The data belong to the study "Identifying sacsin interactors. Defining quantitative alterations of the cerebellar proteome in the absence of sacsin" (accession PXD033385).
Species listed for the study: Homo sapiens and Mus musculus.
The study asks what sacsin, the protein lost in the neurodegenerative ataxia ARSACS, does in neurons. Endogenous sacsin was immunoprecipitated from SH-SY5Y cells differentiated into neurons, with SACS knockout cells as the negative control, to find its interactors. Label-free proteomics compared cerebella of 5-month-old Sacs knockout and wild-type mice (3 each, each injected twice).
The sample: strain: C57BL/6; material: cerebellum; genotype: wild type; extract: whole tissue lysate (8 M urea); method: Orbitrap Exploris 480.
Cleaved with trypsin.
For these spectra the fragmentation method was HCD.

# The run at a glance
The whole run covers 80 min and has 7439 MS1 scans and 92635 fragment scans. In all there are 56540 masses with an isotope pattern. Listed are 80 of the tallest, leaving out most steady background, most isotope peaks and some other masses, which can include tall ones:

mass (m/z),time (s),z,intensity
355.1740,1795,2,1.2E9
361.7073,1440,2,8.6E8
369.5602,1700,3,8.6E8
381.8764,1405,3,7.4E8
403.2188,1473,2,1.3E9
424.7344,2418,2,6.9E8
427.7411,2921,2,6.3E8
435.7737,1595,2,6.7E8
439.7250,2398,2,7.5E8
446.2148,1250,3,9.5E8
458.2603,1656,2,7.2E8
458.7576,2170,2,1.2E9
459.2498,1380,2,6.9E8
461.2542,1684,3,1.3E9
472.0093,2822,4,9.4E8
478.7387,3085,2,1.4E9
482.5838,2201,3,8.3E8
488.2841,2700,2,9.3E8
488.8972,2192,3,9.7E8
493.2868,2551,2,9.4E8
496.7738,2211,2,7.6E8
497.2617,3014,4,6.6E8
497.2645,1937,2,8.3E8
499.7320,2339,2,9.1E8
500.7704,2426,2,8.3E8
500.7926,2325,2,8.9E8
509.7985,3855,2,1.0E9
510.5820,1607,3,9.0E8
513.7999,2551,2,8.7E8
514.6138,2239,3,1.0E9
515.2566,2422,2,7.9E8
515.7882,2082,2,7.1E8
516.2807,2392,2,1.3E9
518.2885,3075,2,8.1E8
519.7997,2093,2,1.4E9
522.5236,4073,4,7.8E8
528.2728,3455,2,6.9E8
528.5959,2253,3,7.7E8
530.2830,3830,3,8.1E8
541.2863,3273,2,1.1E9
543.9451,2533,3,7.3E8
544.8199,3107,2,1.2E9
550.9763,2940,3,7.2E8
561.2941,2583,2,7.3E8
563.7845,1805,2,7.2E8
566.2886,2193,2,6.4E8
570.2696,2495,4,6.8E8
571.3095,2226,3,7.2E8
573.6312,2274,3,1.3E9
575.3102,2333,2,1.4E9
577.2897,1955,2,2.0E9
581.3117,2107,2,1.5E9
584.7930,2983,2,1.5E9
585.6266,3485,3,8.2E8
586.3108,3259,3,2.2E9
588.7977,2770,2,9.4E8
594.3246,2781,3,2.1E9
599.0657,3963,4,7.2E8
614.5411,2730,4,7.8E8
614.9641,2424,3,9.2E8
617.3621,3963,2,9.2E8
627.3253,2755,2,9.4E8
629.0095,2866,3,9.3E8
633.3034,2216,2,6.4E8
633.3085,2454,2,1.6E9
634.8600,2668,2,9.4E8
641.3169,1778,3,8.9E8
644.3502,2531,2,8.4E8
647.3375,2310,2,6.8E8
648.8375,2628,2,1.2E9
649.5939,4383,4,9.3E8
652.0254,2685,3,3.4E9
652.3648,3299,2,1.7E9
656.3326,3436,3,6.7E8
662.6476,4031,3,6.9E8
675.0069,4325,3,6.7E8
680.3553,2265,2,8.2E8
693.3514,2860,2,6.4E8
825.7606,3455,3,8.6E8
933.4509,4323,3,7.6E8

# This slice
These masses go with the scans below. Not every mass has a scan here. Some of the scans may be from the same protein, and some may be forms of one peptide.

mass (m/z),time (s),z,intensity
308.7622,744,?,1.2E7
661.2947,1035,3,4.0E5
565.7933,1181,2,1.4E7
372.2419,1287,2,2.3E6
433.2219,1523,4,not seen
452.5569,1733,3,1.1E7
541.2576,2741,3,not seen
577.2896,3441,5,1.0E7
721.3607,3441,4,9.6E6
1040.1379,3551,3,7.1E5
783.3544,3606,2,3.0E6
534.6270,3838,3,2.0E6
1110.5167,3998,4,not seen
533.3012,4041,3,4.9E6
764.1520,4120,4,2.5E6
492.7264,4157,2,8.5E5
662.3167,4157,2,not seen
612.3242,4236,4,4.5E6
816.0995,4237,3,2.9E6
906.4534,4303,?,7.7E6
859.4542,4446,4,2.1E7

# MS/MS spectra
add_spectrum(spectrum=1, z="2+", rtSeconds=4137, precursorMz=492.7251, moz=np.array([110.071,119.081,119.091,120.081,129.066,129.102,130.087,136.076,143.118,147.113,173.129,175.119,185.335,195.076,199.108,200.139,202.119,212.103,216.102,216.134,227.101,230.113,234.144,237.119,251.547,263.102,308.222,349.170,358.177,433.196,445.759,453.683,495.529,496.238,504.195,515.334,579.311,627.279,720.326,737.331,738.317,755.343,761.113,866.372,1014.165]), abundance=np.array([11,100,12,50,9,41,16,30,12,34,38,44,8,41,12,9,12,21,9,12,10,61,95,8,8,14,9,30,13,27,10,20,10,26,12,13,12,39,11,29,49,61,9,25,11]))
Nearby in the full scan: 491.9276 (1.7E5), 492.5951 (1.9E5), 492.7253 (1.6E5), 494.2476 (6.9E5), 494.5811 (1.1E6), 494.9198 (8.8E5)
Best candidate: TQQMFDSK 99%
Source protein: Tubulin beta-2A chain (Tubb2a, Q7TMM9) (or a close relative)
Matched peaks: 120.081 [immonium F], 129.102 [y1-H2O], 130.087 [y1-NH3], 147.113 [y1], 202.119 [a2], 212.103 [b2-H2O], 216.134 [y2-H2O], 230.113 [b2], 234.144 [y2], 263.102 [internal FD], 349.170 [y3], 433.196 [y7-H2O++], 496.238 [y4], 627.279 [y5], 737.331 [y6-H2O], 738.317 [y6-NH3], 755.343 [y6], 866.372 [y7-NH3]

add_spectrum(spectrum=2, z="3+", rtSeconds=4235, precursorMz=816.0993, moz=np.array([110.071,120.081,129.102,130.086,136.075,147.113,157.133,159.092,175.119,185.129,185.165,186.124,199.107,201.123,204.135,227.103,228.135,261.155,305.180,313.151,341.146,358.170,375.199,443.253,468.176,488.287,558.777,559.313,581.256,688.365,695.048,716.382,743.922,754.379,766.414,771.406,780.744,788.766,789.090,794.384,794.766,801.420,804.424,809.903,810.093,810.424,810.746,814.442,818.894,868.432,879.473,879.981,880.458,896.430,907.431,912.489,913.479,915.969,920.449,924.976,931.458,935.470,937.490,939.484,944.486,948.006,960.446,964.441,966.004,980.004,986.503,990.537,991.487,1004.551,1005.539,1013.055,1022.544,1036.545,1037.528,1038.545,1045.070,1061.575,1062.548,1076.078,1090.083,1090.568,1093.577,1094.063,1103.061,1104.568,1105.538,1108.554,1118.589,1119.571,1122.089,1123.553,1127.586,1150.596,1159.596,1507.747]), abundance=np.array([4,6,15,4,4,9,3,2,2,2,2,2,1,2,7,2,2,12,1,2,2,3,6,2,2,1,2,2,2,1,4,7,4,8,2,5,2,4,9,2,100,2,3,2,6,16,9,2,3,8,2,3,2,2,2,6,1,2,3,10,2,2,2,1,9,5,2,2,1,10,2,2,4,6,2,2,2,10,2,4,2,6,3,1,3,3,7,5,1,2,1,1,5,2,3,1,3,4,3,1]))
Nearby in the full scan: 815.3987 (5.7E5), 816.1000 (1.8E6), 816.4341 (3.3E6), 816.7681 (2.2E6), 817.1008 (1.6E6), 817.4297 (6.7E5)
Best candidate: LADLM(ox)ERDRLLLATMEALNGGK 99%
Source protein: Aldehyde dehydrogenase 1A1 (Aldh1a1, P24549)
Matched peaks: 129.102 [y1-H2O], 130.086 [y1-NH3], 147.113 [y1], 157.133 [a2], 185.129 [b2], 186.124 [y2-H2O], 204.135 [y2], 261.155 [y3], 358.170 [y4-NH3], 375.199 [y4], 488.287 [y5], 558.777 [b9++], 559.313 [y6], 688.365 [y7], 716.382 [y19+++], 743.922 [y14++], 794.766 [p-CH4SO+++], 810.093 [p-H2O+++], 810.424 [p-NH3+++], 814.442 [b14++], 920.449 [y9], 935.470 [b16-H2O++], 944.486 [b16++], 960.446 [b8], 980.004 [b17++], 991.487 [y10], 1036.545 [b18++], 1093.577 [b19++], 1104.568 [y11], 1122.089 [b20++], 1150.596 [b21++]

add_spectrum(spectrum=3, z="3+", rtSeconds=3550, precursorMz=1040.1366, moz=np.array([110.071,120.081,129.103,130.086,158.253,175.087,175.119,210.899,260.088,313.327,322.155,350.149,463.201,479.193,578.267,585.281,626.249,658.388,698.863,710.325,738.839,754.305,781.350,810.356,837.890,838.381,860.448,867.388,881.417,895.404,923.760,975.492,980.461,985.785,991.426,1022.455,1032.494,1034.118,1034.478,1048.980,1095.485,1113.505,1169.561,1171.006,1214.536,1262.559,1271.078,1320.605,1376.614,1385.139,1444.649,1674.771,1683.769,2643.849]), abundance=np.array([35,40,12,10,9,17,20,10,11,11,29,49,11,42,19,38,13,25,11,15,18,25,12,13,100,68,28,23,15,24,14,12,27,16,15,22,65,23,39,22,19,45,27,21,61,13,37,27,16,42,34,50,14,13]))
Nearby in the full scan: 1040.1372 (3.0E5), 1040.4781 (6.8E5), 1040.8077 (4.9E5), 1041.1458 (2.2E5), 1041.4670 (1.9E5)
Best candidate: FW(ox)EVISDEHGIDPTGSYHGDSDLQLER 75%
Source protein: Tubulin beta-2A chain (Tubb2a, Q7TMM9) (or a close relative), if the peptide is right
Matched peaks: 110.071 [immonium H], 120.081 [immonium F], 175.119 [y1], 260.088 [internal GDS], 322.155 [a2], 350.149 [b2], 479.193 [b3], 578.267 [b4], 585.281 [y10++], 658.388 [y5], 710.325 [y12++], 738.839 [y13++], 837.890 [y15++], 860.448 [y7], 895.404 [y16++], 923.760 [y25+++], 980.461 [y18++], 1022.455 [b8], 1032.494 [y9], 1048.980 [y19++], 1113.505 [y20++], 1169.561 [y10], 1171.006 [y21++], 1214.536 [y22++], 1262.559 [y23-NH3++], 1271.078 [y23++], 1320.605 [y24++], 1376.614 [y25-NH3++], 1385.139 [y25++], 1444.649 [b12], 1674.771 [y15]

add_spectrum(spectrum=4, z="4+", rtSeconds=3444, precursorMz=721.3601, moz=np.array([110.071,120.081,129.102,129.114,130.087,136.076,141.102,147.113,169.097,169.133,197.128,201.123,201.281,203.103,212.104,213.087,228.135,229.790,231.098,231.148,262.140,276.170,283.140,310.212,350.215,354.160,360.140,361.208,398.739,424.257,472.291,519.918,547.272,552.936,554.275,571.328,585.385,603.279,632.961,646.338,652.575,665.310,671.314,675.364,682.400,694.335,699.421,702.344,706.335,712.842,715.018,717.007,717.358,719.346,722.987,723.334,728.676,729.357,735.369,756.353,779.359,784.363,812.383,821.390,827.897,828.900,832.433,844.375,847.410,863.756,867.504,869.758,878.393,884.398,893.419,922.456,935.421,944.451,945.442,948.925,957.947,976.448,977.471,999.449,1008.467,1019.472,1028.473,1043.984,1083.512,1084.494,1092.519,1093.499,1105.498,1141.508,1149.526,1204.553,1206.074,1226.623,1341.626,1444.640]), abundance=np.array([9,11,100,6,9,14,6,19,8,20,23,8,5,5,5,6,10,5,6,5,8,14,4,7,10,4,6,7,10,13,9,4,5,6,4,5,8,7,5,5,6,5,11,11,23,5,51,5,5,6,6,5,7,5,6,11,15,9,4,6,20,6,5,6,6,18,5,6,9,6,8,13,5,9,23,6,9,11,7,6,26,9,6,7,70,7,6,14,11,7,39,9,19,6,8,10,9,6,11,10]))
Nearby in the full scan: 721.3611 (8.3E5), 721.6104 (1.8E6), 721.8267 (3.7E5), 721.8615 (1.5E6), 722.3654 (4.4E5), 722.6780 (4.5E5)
Best candidate: KFPVLNPATEEVICHVEEGDKADVDK 99%
Source protein: Aldehyde dehydrogenase 1A1 (Aldh1a1, P24549) (or a close relative)
Matched peaks: 110.071 [immonium H], 120.081 [immonium F], 129.102 [y1-H2O], 130.087 [y1-NH3], 141.102 [internal PA-CO], 147.113 [y1], 169.097 [internal PA], 169.133 [internal PV-CO], 197.128 [internal PV], 203.103 [internal TE-CO], 212.104 [internal NP], 213.087 [internal TE-H2O], 228.135 [b4-NH3++], 231.098 [internal TE], 262.140 [y2], 276.170 [b2], 283.140 [y8+++], 310.212 [internal PVL], 350.215 [b6++], 354.160 [internal ICH], 360.140 [internal TEE], 361.208 [y3], 398.739 [b7++], 424.257 [internal PVLN], 472.291 [b4], 519.918 [y14+++], 547.272 [y5], 552.936 [y15+++], 585.385 [b5], 671.314 [y12++], 675.364 [y6], 682.400 [b6-NH3], 699.421 [b6], 728.676 [y20+++], 779.359 [y14++], 828.900 [y15++], 847.410 [y8], 867.504 [b8], 869.758 [y24+++], 884.398 [y16-H2O++], 893.419 [y16++], 948.925 [y17-H2O++], 957.947 [y17++], 976.448 [y9], 999.449 [y18-H2O++], 1008.467 [y18++], 1043.984 [y19++], 1083.512 [y20-H2O++], 1092.519 [y20++], 1105.498 [y10], 1149.526 [y21++], 1204.553 [y11], 1206.074 [y22++], 1226.623 [b11], 1341.626 [y12], 1444.640 [y13]

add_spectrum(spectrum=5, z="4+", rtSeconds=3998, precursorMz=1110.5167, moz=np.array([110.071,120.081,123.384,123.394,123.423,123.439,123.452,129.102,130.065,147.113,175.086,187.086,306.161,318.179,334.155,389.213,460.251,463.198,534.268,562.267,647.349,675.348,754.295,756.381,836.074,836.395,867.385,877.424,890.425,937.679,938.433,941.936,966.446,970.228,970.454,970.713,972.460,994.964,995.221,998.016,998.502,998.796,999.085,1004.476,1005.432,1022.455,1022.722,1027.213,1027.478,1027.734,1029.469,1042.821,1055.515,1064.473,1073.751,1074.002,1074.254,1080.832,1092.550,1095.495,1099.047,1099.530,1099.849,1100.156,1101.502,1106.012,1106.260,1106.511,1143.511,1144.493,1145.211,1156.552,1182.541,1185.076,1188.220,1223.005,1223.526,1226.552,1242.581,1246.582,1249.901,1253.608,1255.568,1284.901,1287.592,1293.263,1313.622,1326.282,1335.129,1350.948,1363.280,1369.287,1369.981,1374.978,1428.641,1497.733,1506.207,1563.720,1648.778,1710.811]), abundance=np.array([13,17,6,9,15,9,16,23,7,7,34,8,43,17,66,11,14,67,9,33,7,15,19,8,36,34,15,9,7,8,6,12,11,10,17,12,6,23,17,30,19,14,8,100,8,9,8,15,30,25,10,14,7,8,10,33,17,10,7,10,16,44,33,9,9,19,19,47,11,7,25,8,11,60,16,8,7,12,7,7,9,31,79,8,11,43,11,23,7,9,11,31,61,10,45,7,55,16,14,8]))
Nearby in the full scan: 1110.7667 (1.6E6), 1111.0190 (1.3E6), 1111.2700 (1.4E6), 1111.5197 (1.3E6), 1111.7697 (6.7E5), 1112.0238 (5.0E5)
Best candidate: FWEVISDEHGIDPTGSYHGDSDLQLERINVYYNEAAGNK 99%
Source protein: Tubulin beta-2A chain (Tubb2a, Q7TMM9)
Matched peaks: 110.071 [immonium H], 120.081 [immonium F], 129.102 [y1-H2O], 147.113 [y1], 306.161 [a2], 318.179 [y3], 334.155 [b2], 389.213 [y4], 460.251 [y5], 463.198 [b3], 534.268 [a4], 562.267 [b4], 675.348 [b5], 756.381 [y13++], 836.074 [y22+++], 877.424 [b7], 890.425 [y23+++], 938.433 [y25+++], 994.964 [y36++++], 995.221 [y36++++ isotope], 998.016 [y17++], 1004.476 [y27+++], 1029.469 [y9], 1042.821 [y28+++], 1055.515 [y18++], 1064.473 [b19++], 1073.751 [y38++++], 1074.002 [y38++++ isotope], 1074.254 [y38++++ 2nd isotope], 1099.047 [y19++], 1099.530 [y30+++], 1106.012 [p-H2O++++], 1106.260 [p-NH3++++], 1106.511 [p-NH3++++ isotope], 1143.511 [b9], 1145.211 [y31+++], 1156.552 [y20++], 1182.541 [b10-H2O], 1185.076 [y21++], 1188.220 [y32+++], 1223.005 [b22++], 1226.552 [y33+++], 1242.581 [y11], 1253.608 [y22++], 1255.568 [y34+++], 1293.263 [y35+++], 1313.622 [b11], 1326.282 [y36+++], 1335.129 [y23++], 1350.948 [b35+++], 1369.287 [y37+++], 1428.641 [b12], 1506.207 [y27++], 1563.720 [y28++], 1648.778 [y30++]

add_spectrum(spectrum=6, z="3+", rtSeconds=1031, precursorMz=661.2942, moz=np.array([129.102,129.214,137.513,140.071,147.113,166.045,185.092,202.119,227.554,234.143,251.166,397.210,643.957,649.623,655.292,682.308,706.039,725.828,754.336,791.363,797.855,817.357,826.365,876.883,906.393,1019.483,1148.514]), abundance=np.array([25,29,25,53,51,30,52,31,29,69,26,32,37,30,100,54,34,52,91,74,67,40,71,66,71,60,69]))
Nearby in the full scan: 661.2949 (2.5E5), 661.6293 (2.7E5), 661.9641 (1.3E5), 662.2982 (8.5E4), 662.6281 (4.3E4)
Best candidate: QTTGSGSSQELDHEQYSK 99%
Source protein: Regulating synaptic membrane exocytosis protein 1 (Rims1, Q99NE5)
Matched peaks: 129.102 [y1-H2O], 147.113 [y1], 202.119 [a2], 234.143 [y2], 397.210 [y3], 655.292 [p-H2O+++], 682.308 [y11++], 725.828 [y12++], 754.336 [y13++], 791.363 [y6], 797.855 [y14++], 817.357 [y15-H2O++], 826.365 [y15++], 876.883 [y16++], 906.393 [y7], 1019.483 [y8], 1148.514 [y9]

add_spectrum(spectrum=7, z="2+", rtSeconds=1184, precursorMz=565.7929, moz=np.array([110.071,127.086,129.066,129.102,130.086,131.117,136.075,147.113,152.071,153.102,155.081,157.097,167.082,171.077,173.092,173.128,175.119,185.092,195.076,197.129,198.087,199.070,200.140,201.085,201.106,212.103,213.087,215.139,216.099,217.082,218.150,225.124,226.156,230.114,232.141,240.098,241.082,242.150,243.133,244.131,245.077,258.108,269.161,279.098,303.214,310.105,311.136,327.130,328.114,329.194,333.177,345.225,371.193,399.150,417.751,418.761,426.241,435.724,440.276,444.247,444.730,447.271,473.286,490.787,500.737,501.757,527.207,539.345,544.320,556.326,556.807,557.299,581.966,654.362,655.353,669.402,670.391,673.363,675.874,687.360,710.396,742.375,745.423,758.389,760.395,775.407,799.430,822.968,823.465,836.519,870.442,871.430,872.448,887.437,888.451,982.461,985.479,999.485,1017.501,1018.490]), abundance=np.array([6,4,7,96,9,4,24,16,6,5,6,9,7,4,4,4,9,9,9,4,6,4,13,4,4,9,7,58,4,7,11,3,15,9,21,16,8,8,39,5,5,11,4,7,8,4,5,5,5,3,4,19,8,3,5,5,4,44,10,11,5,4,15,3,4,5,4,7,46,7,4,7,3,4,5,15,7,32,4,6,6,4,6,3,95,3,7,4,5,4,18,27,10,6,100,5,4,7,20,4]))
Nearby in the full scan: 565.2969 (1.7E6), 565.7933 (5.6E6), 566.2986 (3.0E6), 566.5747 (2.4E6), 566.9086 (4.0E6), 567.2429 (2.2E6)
Best candidate: LEQSEAQLGR 99%
Source protein: COP9 signalosome complex subunit 5 (Cops5, O35864)
Matched peaks: 173.092 [internal EA-CO], 175.119 [y1], 198.087 [internal QS-H2O], 199.070 [internal SE-H2O], 201.085 [internal EA], 215.139 [a2], 216.099 [internal QS], 217.082 [internal SE], 225.124 [b2-H2O], 230.114 [internal EQ-CO], 232.141 [y2], 240.098 [internal EQ-H2O], 242.150 [internal QL], 243.133 [b2], 258.108 [internal EQ], 345.225 [y3], 371.193 [b3], 435.724 [y8-H2O++], 444.730 [y8++], 473.286 [y4], 500.737 [y9-NH3++], 544.320 [y5], 655.353 [y6-H2O], 673.363 [y6], 760.395 [y7], 870.442 [y8-H2O], 871.430 [y8-NH3], 888.451 [y8], 999.485 [y9-H2O], 1017.501 [y9]

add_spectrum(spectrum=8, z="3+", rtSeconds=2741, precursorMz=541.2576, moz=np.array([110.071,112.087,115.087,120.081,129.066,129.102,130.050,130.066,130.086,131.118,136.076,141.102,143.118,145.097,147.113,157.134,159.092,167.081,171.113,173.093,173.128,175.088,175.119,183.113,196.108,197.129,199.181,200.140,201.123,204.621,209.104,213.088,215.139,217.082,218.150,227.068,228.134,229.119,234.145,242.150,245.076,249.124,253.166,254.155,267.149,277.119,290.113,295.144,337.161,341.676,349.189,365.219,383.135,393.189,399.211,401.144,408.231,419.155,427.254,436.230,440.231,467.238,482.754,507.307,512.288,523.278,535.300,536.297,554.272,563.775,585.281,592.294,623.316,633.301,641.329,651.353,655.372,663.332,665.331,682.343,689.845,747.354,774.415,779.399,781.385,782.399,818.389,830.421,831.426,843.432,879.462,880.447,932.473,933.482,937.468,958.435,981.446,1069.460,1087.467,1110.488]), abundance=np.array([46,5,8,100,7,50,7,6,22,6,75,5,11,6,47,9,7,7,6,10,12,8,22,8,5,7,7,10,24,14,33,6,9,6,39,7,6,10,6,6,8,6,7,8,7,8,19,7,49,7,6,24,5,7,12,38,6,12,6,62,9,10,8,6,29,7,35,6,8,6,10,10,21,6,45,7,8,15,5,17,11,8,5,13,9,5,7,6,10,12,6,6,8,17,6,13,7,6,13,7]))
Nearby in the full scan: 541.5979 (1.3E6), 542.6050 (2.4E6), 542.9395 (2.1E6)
Best candidate: AHQVVED(-h2o)GYEFFAK 70%; AHQVVE(-h2o)DGYEFFAK 15%
Source protein: Serine/threonine-protein phosphatase PP1-beta catalytic subunit (Ppp1cb, P62141) (or a close relative)
Matched peaks, assuming the first: 110.071 [immonium H], 120.081 [immonium F], 129.102 [y1-H2O], 130.086 [y1-NH3], 136.076 [immonium Y], 147.113 [y1], 183.113 [y3++], 200.140 [y2-H2O], 201.123 [y2-NH3], 209.104 [b2], 218.150 [y2], 227.068 [internal ED(-h2o)], 228.134 [internal QV], 229.119 [internal VE], 249.124 [internal EF-CO], 267.149 [internal FF-CO], 277.119 [internal EF], 295.144 [internal FF], 337.161 [b3], 365.219 [y3], 436.230 [b4], 507.307 [a5], 512.288 [y4], 535.300 [b5], 623.316 [y5-H2O], 641.329 [y5], 818.389 [b8], 958.435 [y8], 981.446 [b9], 1069.460 [y9-H2O], 1087.467 [y9], 1110.488 [b10]

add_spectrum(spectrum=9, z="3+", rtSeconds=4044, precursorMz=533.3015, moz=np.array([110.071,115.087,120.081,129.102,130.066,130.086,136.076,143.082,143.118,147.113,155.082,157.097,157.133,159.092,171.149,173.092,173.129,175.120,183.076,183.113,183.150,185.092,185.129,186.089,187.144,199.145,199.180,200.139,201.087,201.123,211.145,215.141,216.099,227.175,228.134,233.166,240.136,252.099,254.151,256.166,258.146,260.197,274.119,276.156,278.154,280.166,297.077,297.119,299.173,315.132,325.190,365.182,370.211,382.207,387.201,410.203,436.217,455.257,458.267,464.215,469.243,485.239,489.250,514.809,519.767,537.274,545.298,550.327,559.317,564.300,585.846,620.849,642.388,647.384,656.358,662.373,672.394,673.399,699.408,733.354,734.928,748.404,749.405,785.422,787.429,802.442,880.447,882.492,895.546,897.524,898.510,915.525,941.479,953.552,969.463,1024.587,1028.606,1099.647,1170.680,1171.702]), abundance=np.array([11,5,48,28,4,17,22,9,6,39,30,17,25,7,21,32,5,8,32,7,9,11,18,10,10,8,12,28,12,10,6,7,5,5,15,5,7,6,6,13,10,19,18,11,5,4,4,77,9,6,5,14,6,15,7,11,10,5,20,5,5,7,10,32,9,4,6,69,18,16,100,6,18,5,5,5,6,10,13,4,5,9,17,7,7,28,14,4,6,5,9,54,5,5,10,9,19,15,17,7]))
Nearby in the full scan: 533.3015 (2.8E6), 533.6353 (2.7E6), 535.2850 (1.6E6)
Best candidate: EANLAAIIERLQEK 99%
Source protein: Stathmin-2 (Stmn2, P55821)
Matched peaks: 115.087 [internal AA-CO], 129.102 [y1-H2O], 130.066 [y2-NH3++], 130.086 [y1-NH3], 143.082 [internal AA], 147.113 [y1], 157.133 [internal LA-CO], 173.092 [a2], 183.076 [b2-H2O], 185.129 [internal LA], 186.089 [internal AN], 199.180 [internal II-CO], 200.139 [internal NL-CO], 201.087 [b2], 227.175 [internal II], 228.134 [internal NL], 256.166 [internal LAA], 258.146 [y2-H2O], 276.156 [y2], 297.119 [b3-H2O], 299.173 [internal ANL], 315.132 [b3], 370.211 [internal ANLA], 410.203 [b4-H2O], 458.267 [y7++], 514.809 [y8++], 550.327 [y9++], 585.846 [y10++], 642.388 [y11++], 673.399 [y5], 699.408 [y12++], 734.928 [y13++], 785.422 [y6-NH3], 802.442 [y6], 915.525 [y7], 1028.606 [y8], 1099.647 [y9], 1170.680 [y10]

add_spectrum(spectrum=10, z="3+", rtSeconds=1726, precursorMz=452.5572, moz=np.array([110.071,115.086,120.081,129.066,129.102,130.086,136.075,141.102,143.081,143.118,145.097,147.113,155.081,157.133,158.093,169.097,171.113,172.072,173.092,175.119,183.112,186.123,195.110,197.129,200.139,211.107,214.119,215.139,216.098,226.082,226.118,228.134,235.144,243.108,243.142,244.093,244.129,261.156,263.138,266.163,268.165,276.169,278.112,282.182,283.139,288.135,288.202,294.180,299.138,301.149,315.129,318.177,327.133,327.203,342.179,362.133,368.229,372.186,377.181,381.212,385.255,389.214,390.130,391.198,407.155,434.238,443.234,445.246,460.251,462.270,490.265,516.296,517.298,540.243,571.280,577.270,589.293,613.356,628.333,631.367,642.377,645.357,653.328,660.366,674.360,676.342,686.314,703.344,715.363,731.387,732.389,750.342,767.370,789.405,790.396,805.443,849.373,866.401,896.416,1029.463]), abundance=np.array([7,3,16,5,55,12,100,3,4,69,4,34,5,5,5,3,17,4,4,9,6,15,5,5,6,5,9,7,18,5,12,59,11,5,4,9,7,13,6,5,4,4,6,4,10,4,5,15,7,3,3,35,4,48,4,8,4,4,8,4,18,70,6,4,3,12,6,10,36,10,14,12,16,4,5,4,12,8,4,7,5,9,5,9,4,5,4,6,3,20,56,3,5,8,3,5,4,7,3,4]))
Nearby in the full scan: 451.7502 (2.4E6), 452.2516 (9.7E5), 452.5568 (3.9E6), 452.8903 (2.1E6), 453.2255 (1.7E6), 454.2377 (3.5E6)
Relative to scan 5, the neutral mass is about 3083.39 Da lighter. The peaks in common include scan 5's y1, y3, y4, y5 and y9.
Best candidate: INVYYNEAAGNK 99%
Source protein: Tubulin beta-2A chain (Tubb2a, Q7TMM9)
Matched peaks: 115.086 [internal AA-CO], 129.066 [internal AG], 129.102 [y1-H2O], 130.086 [y1-NH3], 136.075 [immonium Y], 143.081 [internal AA], 147.113 [y1], 172.072 [internal GN], 186.123 [internal NV-CO], 195.110 [y4++], 200.139 [a2], 211.107 [b2-NH3], 214.119 [internal NV], 216.098 [internal NE-CO], 226.082 [internal NE-H2O], 228.134 [b2], 235.144 [internal VY-CO], 243.108 [internal AGN], 244.093 [internal NE], 244.129 [y2-NH3], 261.156 [y2], 263.138 [internal VY], 278.112 [internal YN], 299.138 [internal YY-CO], 301.149 [y3-NH3], 315.129 [internal NEA], 318.177 [y3], 327.133 [internal YY], 327.203 [b3], 372.186 [y4-NH3], 377.181 [internal NVY], 389.214 [y4], 407.155 [internal YNE], 460.251 [y5], 462.270 [a4], 490.265 [b4], 540.243 [internal NVYY], 571.280 [y6-H2O], 589.293 [y6], 653.328 [b5], 686.314 [y7-NH3], 750.342 [b6-NH3], 767.370 [b6], 849.373 [y8-NH3], 866.401 [y8], 896.416 [b7], 1029.463 [y9]

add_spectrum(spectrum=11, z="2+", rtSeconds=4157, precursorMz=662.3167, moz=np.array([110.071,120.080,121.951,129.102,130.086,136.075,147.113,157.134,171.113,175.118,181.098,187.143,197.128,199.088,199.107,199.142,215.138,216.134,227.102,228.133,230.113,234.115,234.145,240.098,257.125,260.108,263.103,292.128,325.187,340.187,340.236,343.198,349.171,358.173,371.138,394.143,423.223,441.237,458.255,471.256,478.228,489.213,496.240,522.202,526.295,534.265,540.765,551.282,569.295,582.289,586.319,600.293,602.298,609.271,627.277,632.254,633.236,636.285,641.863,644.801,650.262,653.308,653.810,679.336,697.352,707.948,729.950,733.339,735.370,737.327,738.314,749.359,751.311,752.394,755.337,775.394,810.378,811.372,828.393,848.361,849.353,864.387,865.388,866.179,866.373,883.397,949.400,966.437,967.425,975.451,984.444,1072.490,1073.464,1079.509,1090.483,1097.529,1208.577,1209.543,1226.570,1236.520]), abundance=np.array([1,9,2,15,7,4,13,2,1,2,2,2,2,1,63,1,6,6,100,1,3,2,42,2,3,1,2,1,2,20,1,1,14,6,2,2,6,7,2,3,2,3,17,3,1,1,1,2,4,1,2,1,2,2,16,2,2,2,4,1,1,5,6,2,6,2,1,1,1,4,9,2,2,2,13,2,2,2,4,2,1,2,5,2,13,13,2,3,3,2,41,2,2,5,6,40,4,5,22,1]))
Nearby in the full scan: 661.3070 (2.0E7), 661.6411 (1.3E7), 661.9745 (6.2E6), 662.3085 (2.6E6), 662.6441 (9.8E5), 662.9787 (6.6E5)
Against scan 1, the neutral mass is about 339.18 Da heavier. The peaks in common include that scan's y1, y2, y3, y4, y5 and y6. Moved by the same mass: scan 1's b2 to 569.295 (b5 here).
Best candidate: PELTQQMFDSK 99%
Source protein: Tubulin beta-2A chain (Tubb2a, Q7TMM9) (or a close relative)
Matched peaks: 120.080 [immonium F], 129.102 [y1-H2O], 130.086 [y1-NH3], 147.113 [y1], 187.143 [internal LT-CO], 197.128 [internal LT-H2O], 199.107 [a2], 215.138 [internal LT], 216.134 [y2-H2O], 227.102 [b2], 230.113 [internal TQ], 234.145 [y2], 257.125 [internal QQ], 260.108 [internal QM], 263.103 [internal FD], 325.187 [internal LTQ-H2O], 340.187 [b3], 343.198 [internal LTQ], 349.171 [y3], 358.173 [internal TQQ], 394.143 [internal MFD], 423.223 [b4-H2O], 441.237 [b4], 471.256 [internal LTQQ], 478.228 [y4-H2O], 489.213 [internal TQQM], 496.240 [y4], 522.202 [internal QMFD], 551.282 [b5-H2O], 569.295 [b5], 609.271 [y5-H2O], 627.277 [y5], 653.308 [p-H2O++], 653.810 [p-H2O++ isotope], 679.336 [b6-H2O], 697.352 [b6], 737.327 [y6-H2O], 738.314 [y6-NH3], 755.337 [y6], 810.378 [b7-H2O], 811.372 [b7-NH3], 828.393 [b7], 865.388 [y7-H2O], 866.373 [y7-NH3], 883.397 [y7], 966.437 [y8-H2O], 967.425 [y8-NH3], 975.451 [b8], 984.444 [y8], 1073.464 [b9-NH3], 1079.509 [y9-H2O], 1090.483 [b9], 1097.529 [y9], 1209.543 [y10-NH3], 1226.570 [y10]

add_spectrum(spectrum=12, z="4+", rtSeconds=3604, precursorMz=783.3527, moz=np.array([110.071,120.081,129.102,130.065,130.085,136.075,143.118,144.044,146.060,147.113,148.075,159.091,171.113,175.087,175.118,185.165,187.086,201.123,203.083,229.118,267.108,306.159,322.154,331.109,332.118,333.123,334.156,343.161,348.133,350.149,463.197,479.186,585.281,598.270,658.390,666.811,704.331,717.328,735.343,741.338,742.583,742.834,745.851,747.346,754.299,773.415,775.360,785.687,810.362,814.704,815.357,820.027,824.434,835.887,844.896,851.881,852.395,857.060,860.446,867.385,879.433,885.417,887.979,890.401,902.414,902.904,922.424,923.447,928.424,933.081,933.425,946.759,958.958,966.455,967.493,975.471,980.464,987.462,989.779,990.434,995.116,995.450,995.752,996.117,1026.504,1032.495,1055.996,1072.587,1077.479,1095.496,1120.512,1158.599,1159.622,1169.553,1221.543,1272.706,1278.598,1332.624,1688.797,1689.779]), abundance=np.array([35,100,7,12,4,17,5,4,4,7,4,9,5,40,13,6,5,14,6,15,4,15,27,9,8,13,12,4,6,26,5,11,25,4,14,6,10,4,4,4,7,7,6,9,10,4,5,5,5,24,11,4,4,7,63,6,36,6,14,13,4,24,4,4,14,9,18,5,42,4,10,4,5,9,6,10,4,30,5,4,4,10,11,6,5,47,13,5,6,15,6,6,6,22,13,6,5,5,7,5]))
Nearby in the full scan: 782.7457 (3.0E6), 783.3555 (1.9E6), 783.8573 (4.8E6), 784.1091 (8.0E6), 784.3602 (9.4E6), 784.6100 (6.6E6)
Best candidate: FWEVISDEHGIDPTGS(fo)YHGDSDLQLER 40%; FWEVIS(fo)DEHGIDPTGSYHGDSDLQLER 25%; FWEVISDEHGIDPT(fo)GSYHGDSDLQLER 20%
Source protein: Tubulin beta-2A chain (Tubb2a, Q7TMM9) (or a close relative)
Matched peaks, assuming the first: 110.071 [immonium H], 120.081 [immonium F], 136.075 [immonium Y], 159.091 [immonium W], 175.118 [y1], 306.159 [a2], 334.156 [b2], 463.197 [b3], 585.281 [y10++], 658.390 [y5], 666.811 [y11++], 773.415 [y6], 851.881 [y15++], 857.060 [y23+++], 860.446 [y7], 933.081 [y25+++], 975.471 [y8], 995.116 [y26+++], 995.450 [y26+++ isotope], 1032.495 [y9], 1169.553 [y10], 1332.624 [y11]

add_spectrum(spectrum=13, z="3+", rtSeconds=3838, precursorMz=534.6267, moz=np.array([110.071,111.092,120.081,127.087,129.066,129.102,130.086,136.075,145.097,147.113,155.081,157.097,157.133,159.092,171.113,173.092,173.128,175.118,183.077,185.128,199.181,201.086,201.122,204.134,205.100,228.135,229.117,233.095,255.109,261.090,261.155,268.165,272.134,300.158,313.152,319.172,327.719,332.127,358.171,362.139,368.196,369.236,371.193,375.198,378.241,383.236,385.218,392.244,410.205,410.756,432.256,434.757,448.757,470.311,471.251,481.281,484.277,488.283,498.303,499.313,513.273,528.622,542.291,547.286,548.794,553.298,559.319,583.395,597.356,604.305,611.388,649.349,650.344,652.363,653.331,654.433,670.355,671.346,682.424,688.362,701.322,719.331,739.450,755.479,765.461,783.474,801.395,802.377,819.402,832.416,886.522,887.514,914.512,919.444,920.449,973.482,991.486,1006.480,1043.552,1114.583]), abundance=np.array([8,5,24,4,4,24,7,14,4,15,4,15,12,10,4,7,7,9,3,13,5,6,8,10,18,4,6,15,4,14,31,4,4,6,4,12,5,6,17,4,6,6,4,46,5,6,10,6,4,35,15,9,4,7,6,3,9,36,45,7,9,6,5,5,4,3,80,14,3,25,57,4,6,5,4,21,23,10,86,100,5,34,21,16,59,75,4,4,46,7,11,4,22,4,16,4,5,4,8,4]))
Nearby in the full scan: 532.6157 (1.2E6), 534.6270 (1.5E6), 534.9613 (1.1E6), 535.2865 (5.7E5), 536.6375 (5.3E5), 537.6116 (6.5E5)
Compared with scan 2, this peptide measures about 844.42 Da lighter. Recurring here: scan 2's y2, y3, y4, y5, y6, y7, y9 and y10. Moved by the same mass, divided by the ion's charge: that scan's b14++ to 392.244 (b7++ here).
Best candidate: DRLLLATMEALNGGK 99%
Source protein: Aldehyde dehydrogenase 1A1 (Aldh1a1, P24549)
Matched peaks: 129.102 [y1-H2O], 130.086 [y1-NH3], 145.097 [internal AT-CO], 147.113 [y1], 155.081 [internal AT-H2O], 173.092 [internal AT], 183.077 [internal EA-H2O], 201.086 [internal EA], 204.134 [y2], 205.100 [internal TM-CO], 228.135 [internal LN], 233.095 [internal TM], 255.109 [b2-NH3], 261.090 [internal ME], 261.155 [y3], 272.134 [b2], 332.127 [internal MEA], 358.171 [y4-NH3], 362.139 [internal TME], 368.196 [b3-NH3], 375.198 [y4], 383.236 [b7-H2O++], 385.218 [b3], 392.244 [b7++], 410.205 [y8++], 448.757 [b8-H2O++], 470.311 [a4], 471.251 [y5-NH3], 481.281 [b4-NH3], 488.283 [y5], 498.303 [b4], 513.273 [b9-H2O++], 528.622 [p-H2O+++], 542.291 [y6-NH3], 548.794 [b10-H2O++], 559.319 [y6], 583.395 [a5], 611.388 [b5], 654.433 [a6], 670.355 [y7-H2O], 682.424 [b6], 688.362 [y7], 755.479 [a7], 765.461 [b7-H2O], 783.474 [b7], 801.395 [y8-H2O], 802.377 [y8-NH3], 819.402 [y8], 886.522 [a8], 914.512 [b8], 920.449 [y9], 973.482 [y10-H2O], 991.486 [y10], 1043.552 [b9], 1114.583 [b10]
Likely co-fragmented peptide: LAVEALSSLDGDLSGR [z=3] - 175.118 [y1], 185.128 [b2], 319.172 [y3], 432.256 [y4], 484.277 [b5], 547.286 [y5], 597.356 [b6], 604.305 [y6], 719.331 [y7], 832.416 [y8], 919.444 [y9], 1006.480 [y10]

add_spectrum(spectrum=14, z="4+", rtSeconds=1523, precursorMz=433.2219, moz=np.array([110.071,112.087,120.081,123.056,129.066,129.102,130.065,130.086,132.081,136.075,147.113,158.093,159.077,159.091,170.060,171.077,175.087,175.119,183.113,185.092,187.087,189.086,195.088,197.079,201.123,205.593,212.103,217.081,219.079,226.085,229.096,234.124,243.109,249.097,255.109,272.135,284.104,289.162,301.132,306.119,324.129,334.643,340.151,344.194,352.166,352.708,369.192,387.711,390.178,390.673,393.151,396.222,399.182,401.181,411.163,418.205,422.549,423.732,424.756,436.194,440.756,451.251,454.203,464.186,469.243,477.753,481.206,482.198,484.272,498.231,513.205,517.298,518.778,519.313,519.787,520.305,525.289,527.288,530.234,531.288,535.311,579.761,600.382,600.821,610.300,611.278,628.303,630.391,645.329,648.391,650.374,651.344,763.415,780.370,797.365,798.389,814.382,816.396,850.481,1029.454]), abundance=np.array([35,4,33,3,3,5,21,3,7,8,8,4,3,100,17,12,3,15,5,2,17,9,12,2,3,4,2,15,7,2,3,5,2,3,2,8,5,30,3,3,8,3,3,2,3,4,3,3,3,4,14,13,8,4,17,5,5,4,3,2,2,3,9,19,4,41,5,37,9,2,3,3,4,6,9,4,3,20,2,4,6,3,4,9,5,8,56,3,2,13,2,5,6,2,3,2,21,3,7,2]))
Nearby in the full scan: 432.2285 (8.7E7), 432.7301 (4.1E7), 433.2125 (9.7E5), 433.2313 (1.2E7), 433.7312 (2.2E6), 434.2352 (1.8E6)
Best candidate: WNQTFVYSHVHRR 99%
Source protein: Regulating synaptic membrane exocytosis protein 1 (Rims1, Q99NE5)
Matched peaks: 110.071 [immonium H], 112.087 [immonium R-NH3], 120.081 [immonium F], 136.075 [immonium Y], 158.093 [y1-NH3], 159.091 [immonium W], 175.119 [y1], 284.104 [b2-NH3], 301.132 [b2], 344.194 [y5-NH3++], 352.708 [y5++], 387.711 [y6-NH3++], 396.222 [y6++], 451.251 [y3-NH3], 469.243 [y7-NH3++], 477.753 [y7++], 513.205 [b4-NH3], 518.778 [y8-NH3++], 527.288 [y8++], 530.234 [b4], 600.821 [y9++], 651.344 [y10++]

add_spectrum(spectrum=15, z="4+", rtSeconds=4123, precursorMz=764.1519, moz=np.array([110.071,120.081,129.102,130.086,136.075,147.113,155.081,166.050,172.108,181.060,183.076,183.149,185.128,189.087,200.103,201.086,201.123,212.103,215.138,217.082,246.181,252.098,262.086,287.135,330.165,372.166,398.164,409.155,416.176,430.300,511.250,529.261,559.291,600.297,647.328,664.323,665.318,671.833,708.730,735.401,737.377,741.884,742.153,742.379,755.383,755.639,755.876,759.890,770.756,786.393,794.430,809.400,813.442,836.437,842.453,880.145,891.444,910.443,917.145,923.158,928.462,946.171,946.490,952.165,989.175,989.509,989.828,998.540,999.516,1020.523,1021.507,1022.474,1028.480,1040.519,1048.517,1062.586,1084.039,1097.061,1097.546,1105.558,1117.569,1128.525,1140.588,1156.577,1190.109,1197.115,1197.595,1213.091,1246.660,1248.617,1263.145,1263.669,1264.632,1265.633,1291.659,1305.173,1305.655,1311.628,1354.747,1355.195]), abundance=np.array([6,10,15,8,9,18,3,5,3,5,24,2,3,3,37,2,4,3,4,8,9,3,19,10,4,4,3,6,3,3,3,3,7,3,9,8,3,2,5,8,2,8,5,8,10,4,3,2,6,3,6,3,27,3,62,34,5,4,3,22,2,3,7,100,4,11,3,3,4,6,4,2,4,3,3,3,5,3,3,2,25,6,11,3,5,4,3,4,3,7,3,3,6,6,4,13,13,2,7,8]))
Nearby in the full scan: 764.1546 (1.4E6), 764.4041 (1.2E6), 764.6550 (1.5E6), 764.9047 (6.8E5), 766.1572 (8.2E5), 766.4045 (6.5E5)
Best candidate: AQSELSGAADEAARAEIQIRIEANEALVK 90%
Source protein: ATP synthase F(1) complex subunit delta, mitochondrial (Atp5f1d, Q9D3D9)
Matched peaks: 129.102 [y1-H2O], 130.086 [y1-NH3], 147.113 [y1], 172.108 [a2], 183.076 [b2-NH3], 185.128 [internal AL], 189.087 [internal SE-CO], 200.103 [b2], 201.086 [internal EA], 201.123 [internal LS], 217.082 [internal SE], 246.181 [y2], 287.135 [b3], 330.165 [internal SEL], 398.164 [b4-H2O], 416.176 [b4], 430.300 [y4], 511.250 [b5-H2O], 529.261 [b5], 708.730 [y19+++], 759.890 [p-NH3++++], 770.756 [y21+++], 794.430 [y22+++], 813.442 [y23+++], 842.453 [y24+++], 880.145 [y25+++], 923.158 [y26+++], 952.165 [y27+++], 1062.586 [y19++]

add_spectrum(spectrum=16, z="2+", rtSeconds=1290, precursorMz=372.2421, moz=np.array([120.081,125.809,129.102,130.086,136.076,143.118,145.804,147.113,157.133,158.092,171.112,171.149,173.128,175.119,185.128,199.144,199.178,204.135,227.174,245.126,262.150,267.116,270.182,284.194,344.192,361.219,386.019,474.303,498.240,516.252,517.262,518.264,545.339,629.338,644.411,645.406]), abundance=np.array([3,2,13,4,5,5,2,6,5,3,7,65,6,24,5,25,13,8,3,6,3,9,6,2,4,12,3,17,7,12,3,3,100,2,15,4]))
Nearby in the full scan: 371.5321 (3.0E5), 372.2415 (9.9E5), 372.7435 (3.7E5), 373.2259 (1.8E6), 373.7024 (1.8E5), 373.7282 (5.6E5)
Best candidate: VVAIVSR 99%
Source protein: Regulating synaptic membrane exocytosis protein 1 (Rims1, Q99NE5)
Matched peaks: 143.118 [internal VA-CO], 157.133 [internal AI-CO], 158.092 [y1-NH3], 171.112 [internal VA], 171.149 [a2], 175.119 [y1], 185.128 [internal AI], 199.144 [b2], 245.126 [y2-NH3], 262.150 [y2], 270.182 [b3], 284.194 [internal VAI], 344.192 [y3-NH3], 361.219 [y3], 474.303 [y4], 545.339 [y5], 644.411 [y6]

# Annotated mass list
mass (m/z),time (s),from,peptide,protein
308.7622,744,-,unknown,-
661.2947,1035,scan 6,QTTGSGSSQELDHEQYSK,Rims1
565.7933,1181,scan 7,LEQSEAQLGR,Cops5
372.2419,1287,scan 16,VVAIVSR,Rims1
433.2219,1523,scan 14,WNQTFVYSHVHRR,Rims1
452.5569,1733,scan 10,INVYYNEAAGNK,Tubb2a
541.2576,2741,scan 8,AHQVVED(-h2o)GYEFFAK (site uncertain),Ppp1cb (or a close relative)
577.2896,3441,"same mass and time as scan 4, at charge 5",KFPVLNPATEEVICHVEEGDKADVDK,Aldh1a1 (or a close relative)
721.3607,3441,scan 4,KFPVLNPATEEVICHVEEGDKADVDK,Aldh1a1 (or a close relative)
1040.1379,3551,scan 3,FW(ox)EVISDEHGIDPTGSYHGDSDLQLER (uncertain),"Tubb2a (or a close relative), if the peptide is right"
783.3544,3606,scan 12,FWEVISDEHGIDPTGS(fo)YHGDSDLQLER (site uncertain),Tubb2a (or a close relative)
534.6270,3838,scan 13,DRLLLATMEALNGGK,Aldh1a1
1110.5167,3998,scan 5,FWEVISDEHGIDPTGSYHGDSDLQLERINVYYNEAAGNK,Tubb2a
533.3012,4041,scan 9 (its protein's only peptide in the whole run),EANLAAIIERLQEK,Stmn2 (rests on one peptide)
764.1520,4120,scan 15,AQSELSGAADEAARAEIQIRIEANEALVK,Atp5f1d
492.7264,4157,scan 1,TQQMFDSK,Tubb2a (or a close relative)
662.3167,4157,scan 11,PELTQQMFDSK,Tubb2a (or a close relative)
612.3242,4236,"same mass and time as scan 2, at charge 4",LADLM(ox)ERDRLLLATMEALNGGK,Aldh1a1
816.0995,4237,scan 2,LADLM(ox)ERDRLLLATMEALNGGK,Aldh1a1
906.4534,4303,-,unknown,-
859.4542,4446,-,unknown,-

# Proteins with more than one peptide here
- Scans 1, 5, 10, 11 and 12: 5 peptides of Tubulin beta-2A chain (Tubb2a, Q7TMM9). These scans cover residues 20-58 and 287-297 of its 445 residues. 3 of the peptides could also come from a close relative. Scan 3 may belong here too.
- Scans 2, 4 and 13: 3 peptides of Aldehyde dehydrogenase 1A1 (Aldh1a1, P24549). These scans cover residues 37-62 and 92-113 of its 501 residues. 1 of the peptides could also come from a close relative.
- Scans 6, 14 and 16: 3 peptides of Regulating synaptic membrane exocytosis protein 1 (Rims1, Q99NE5). These scans cover residues 644-656, 1075-1092 and 1209-1215 of its 1463 residues.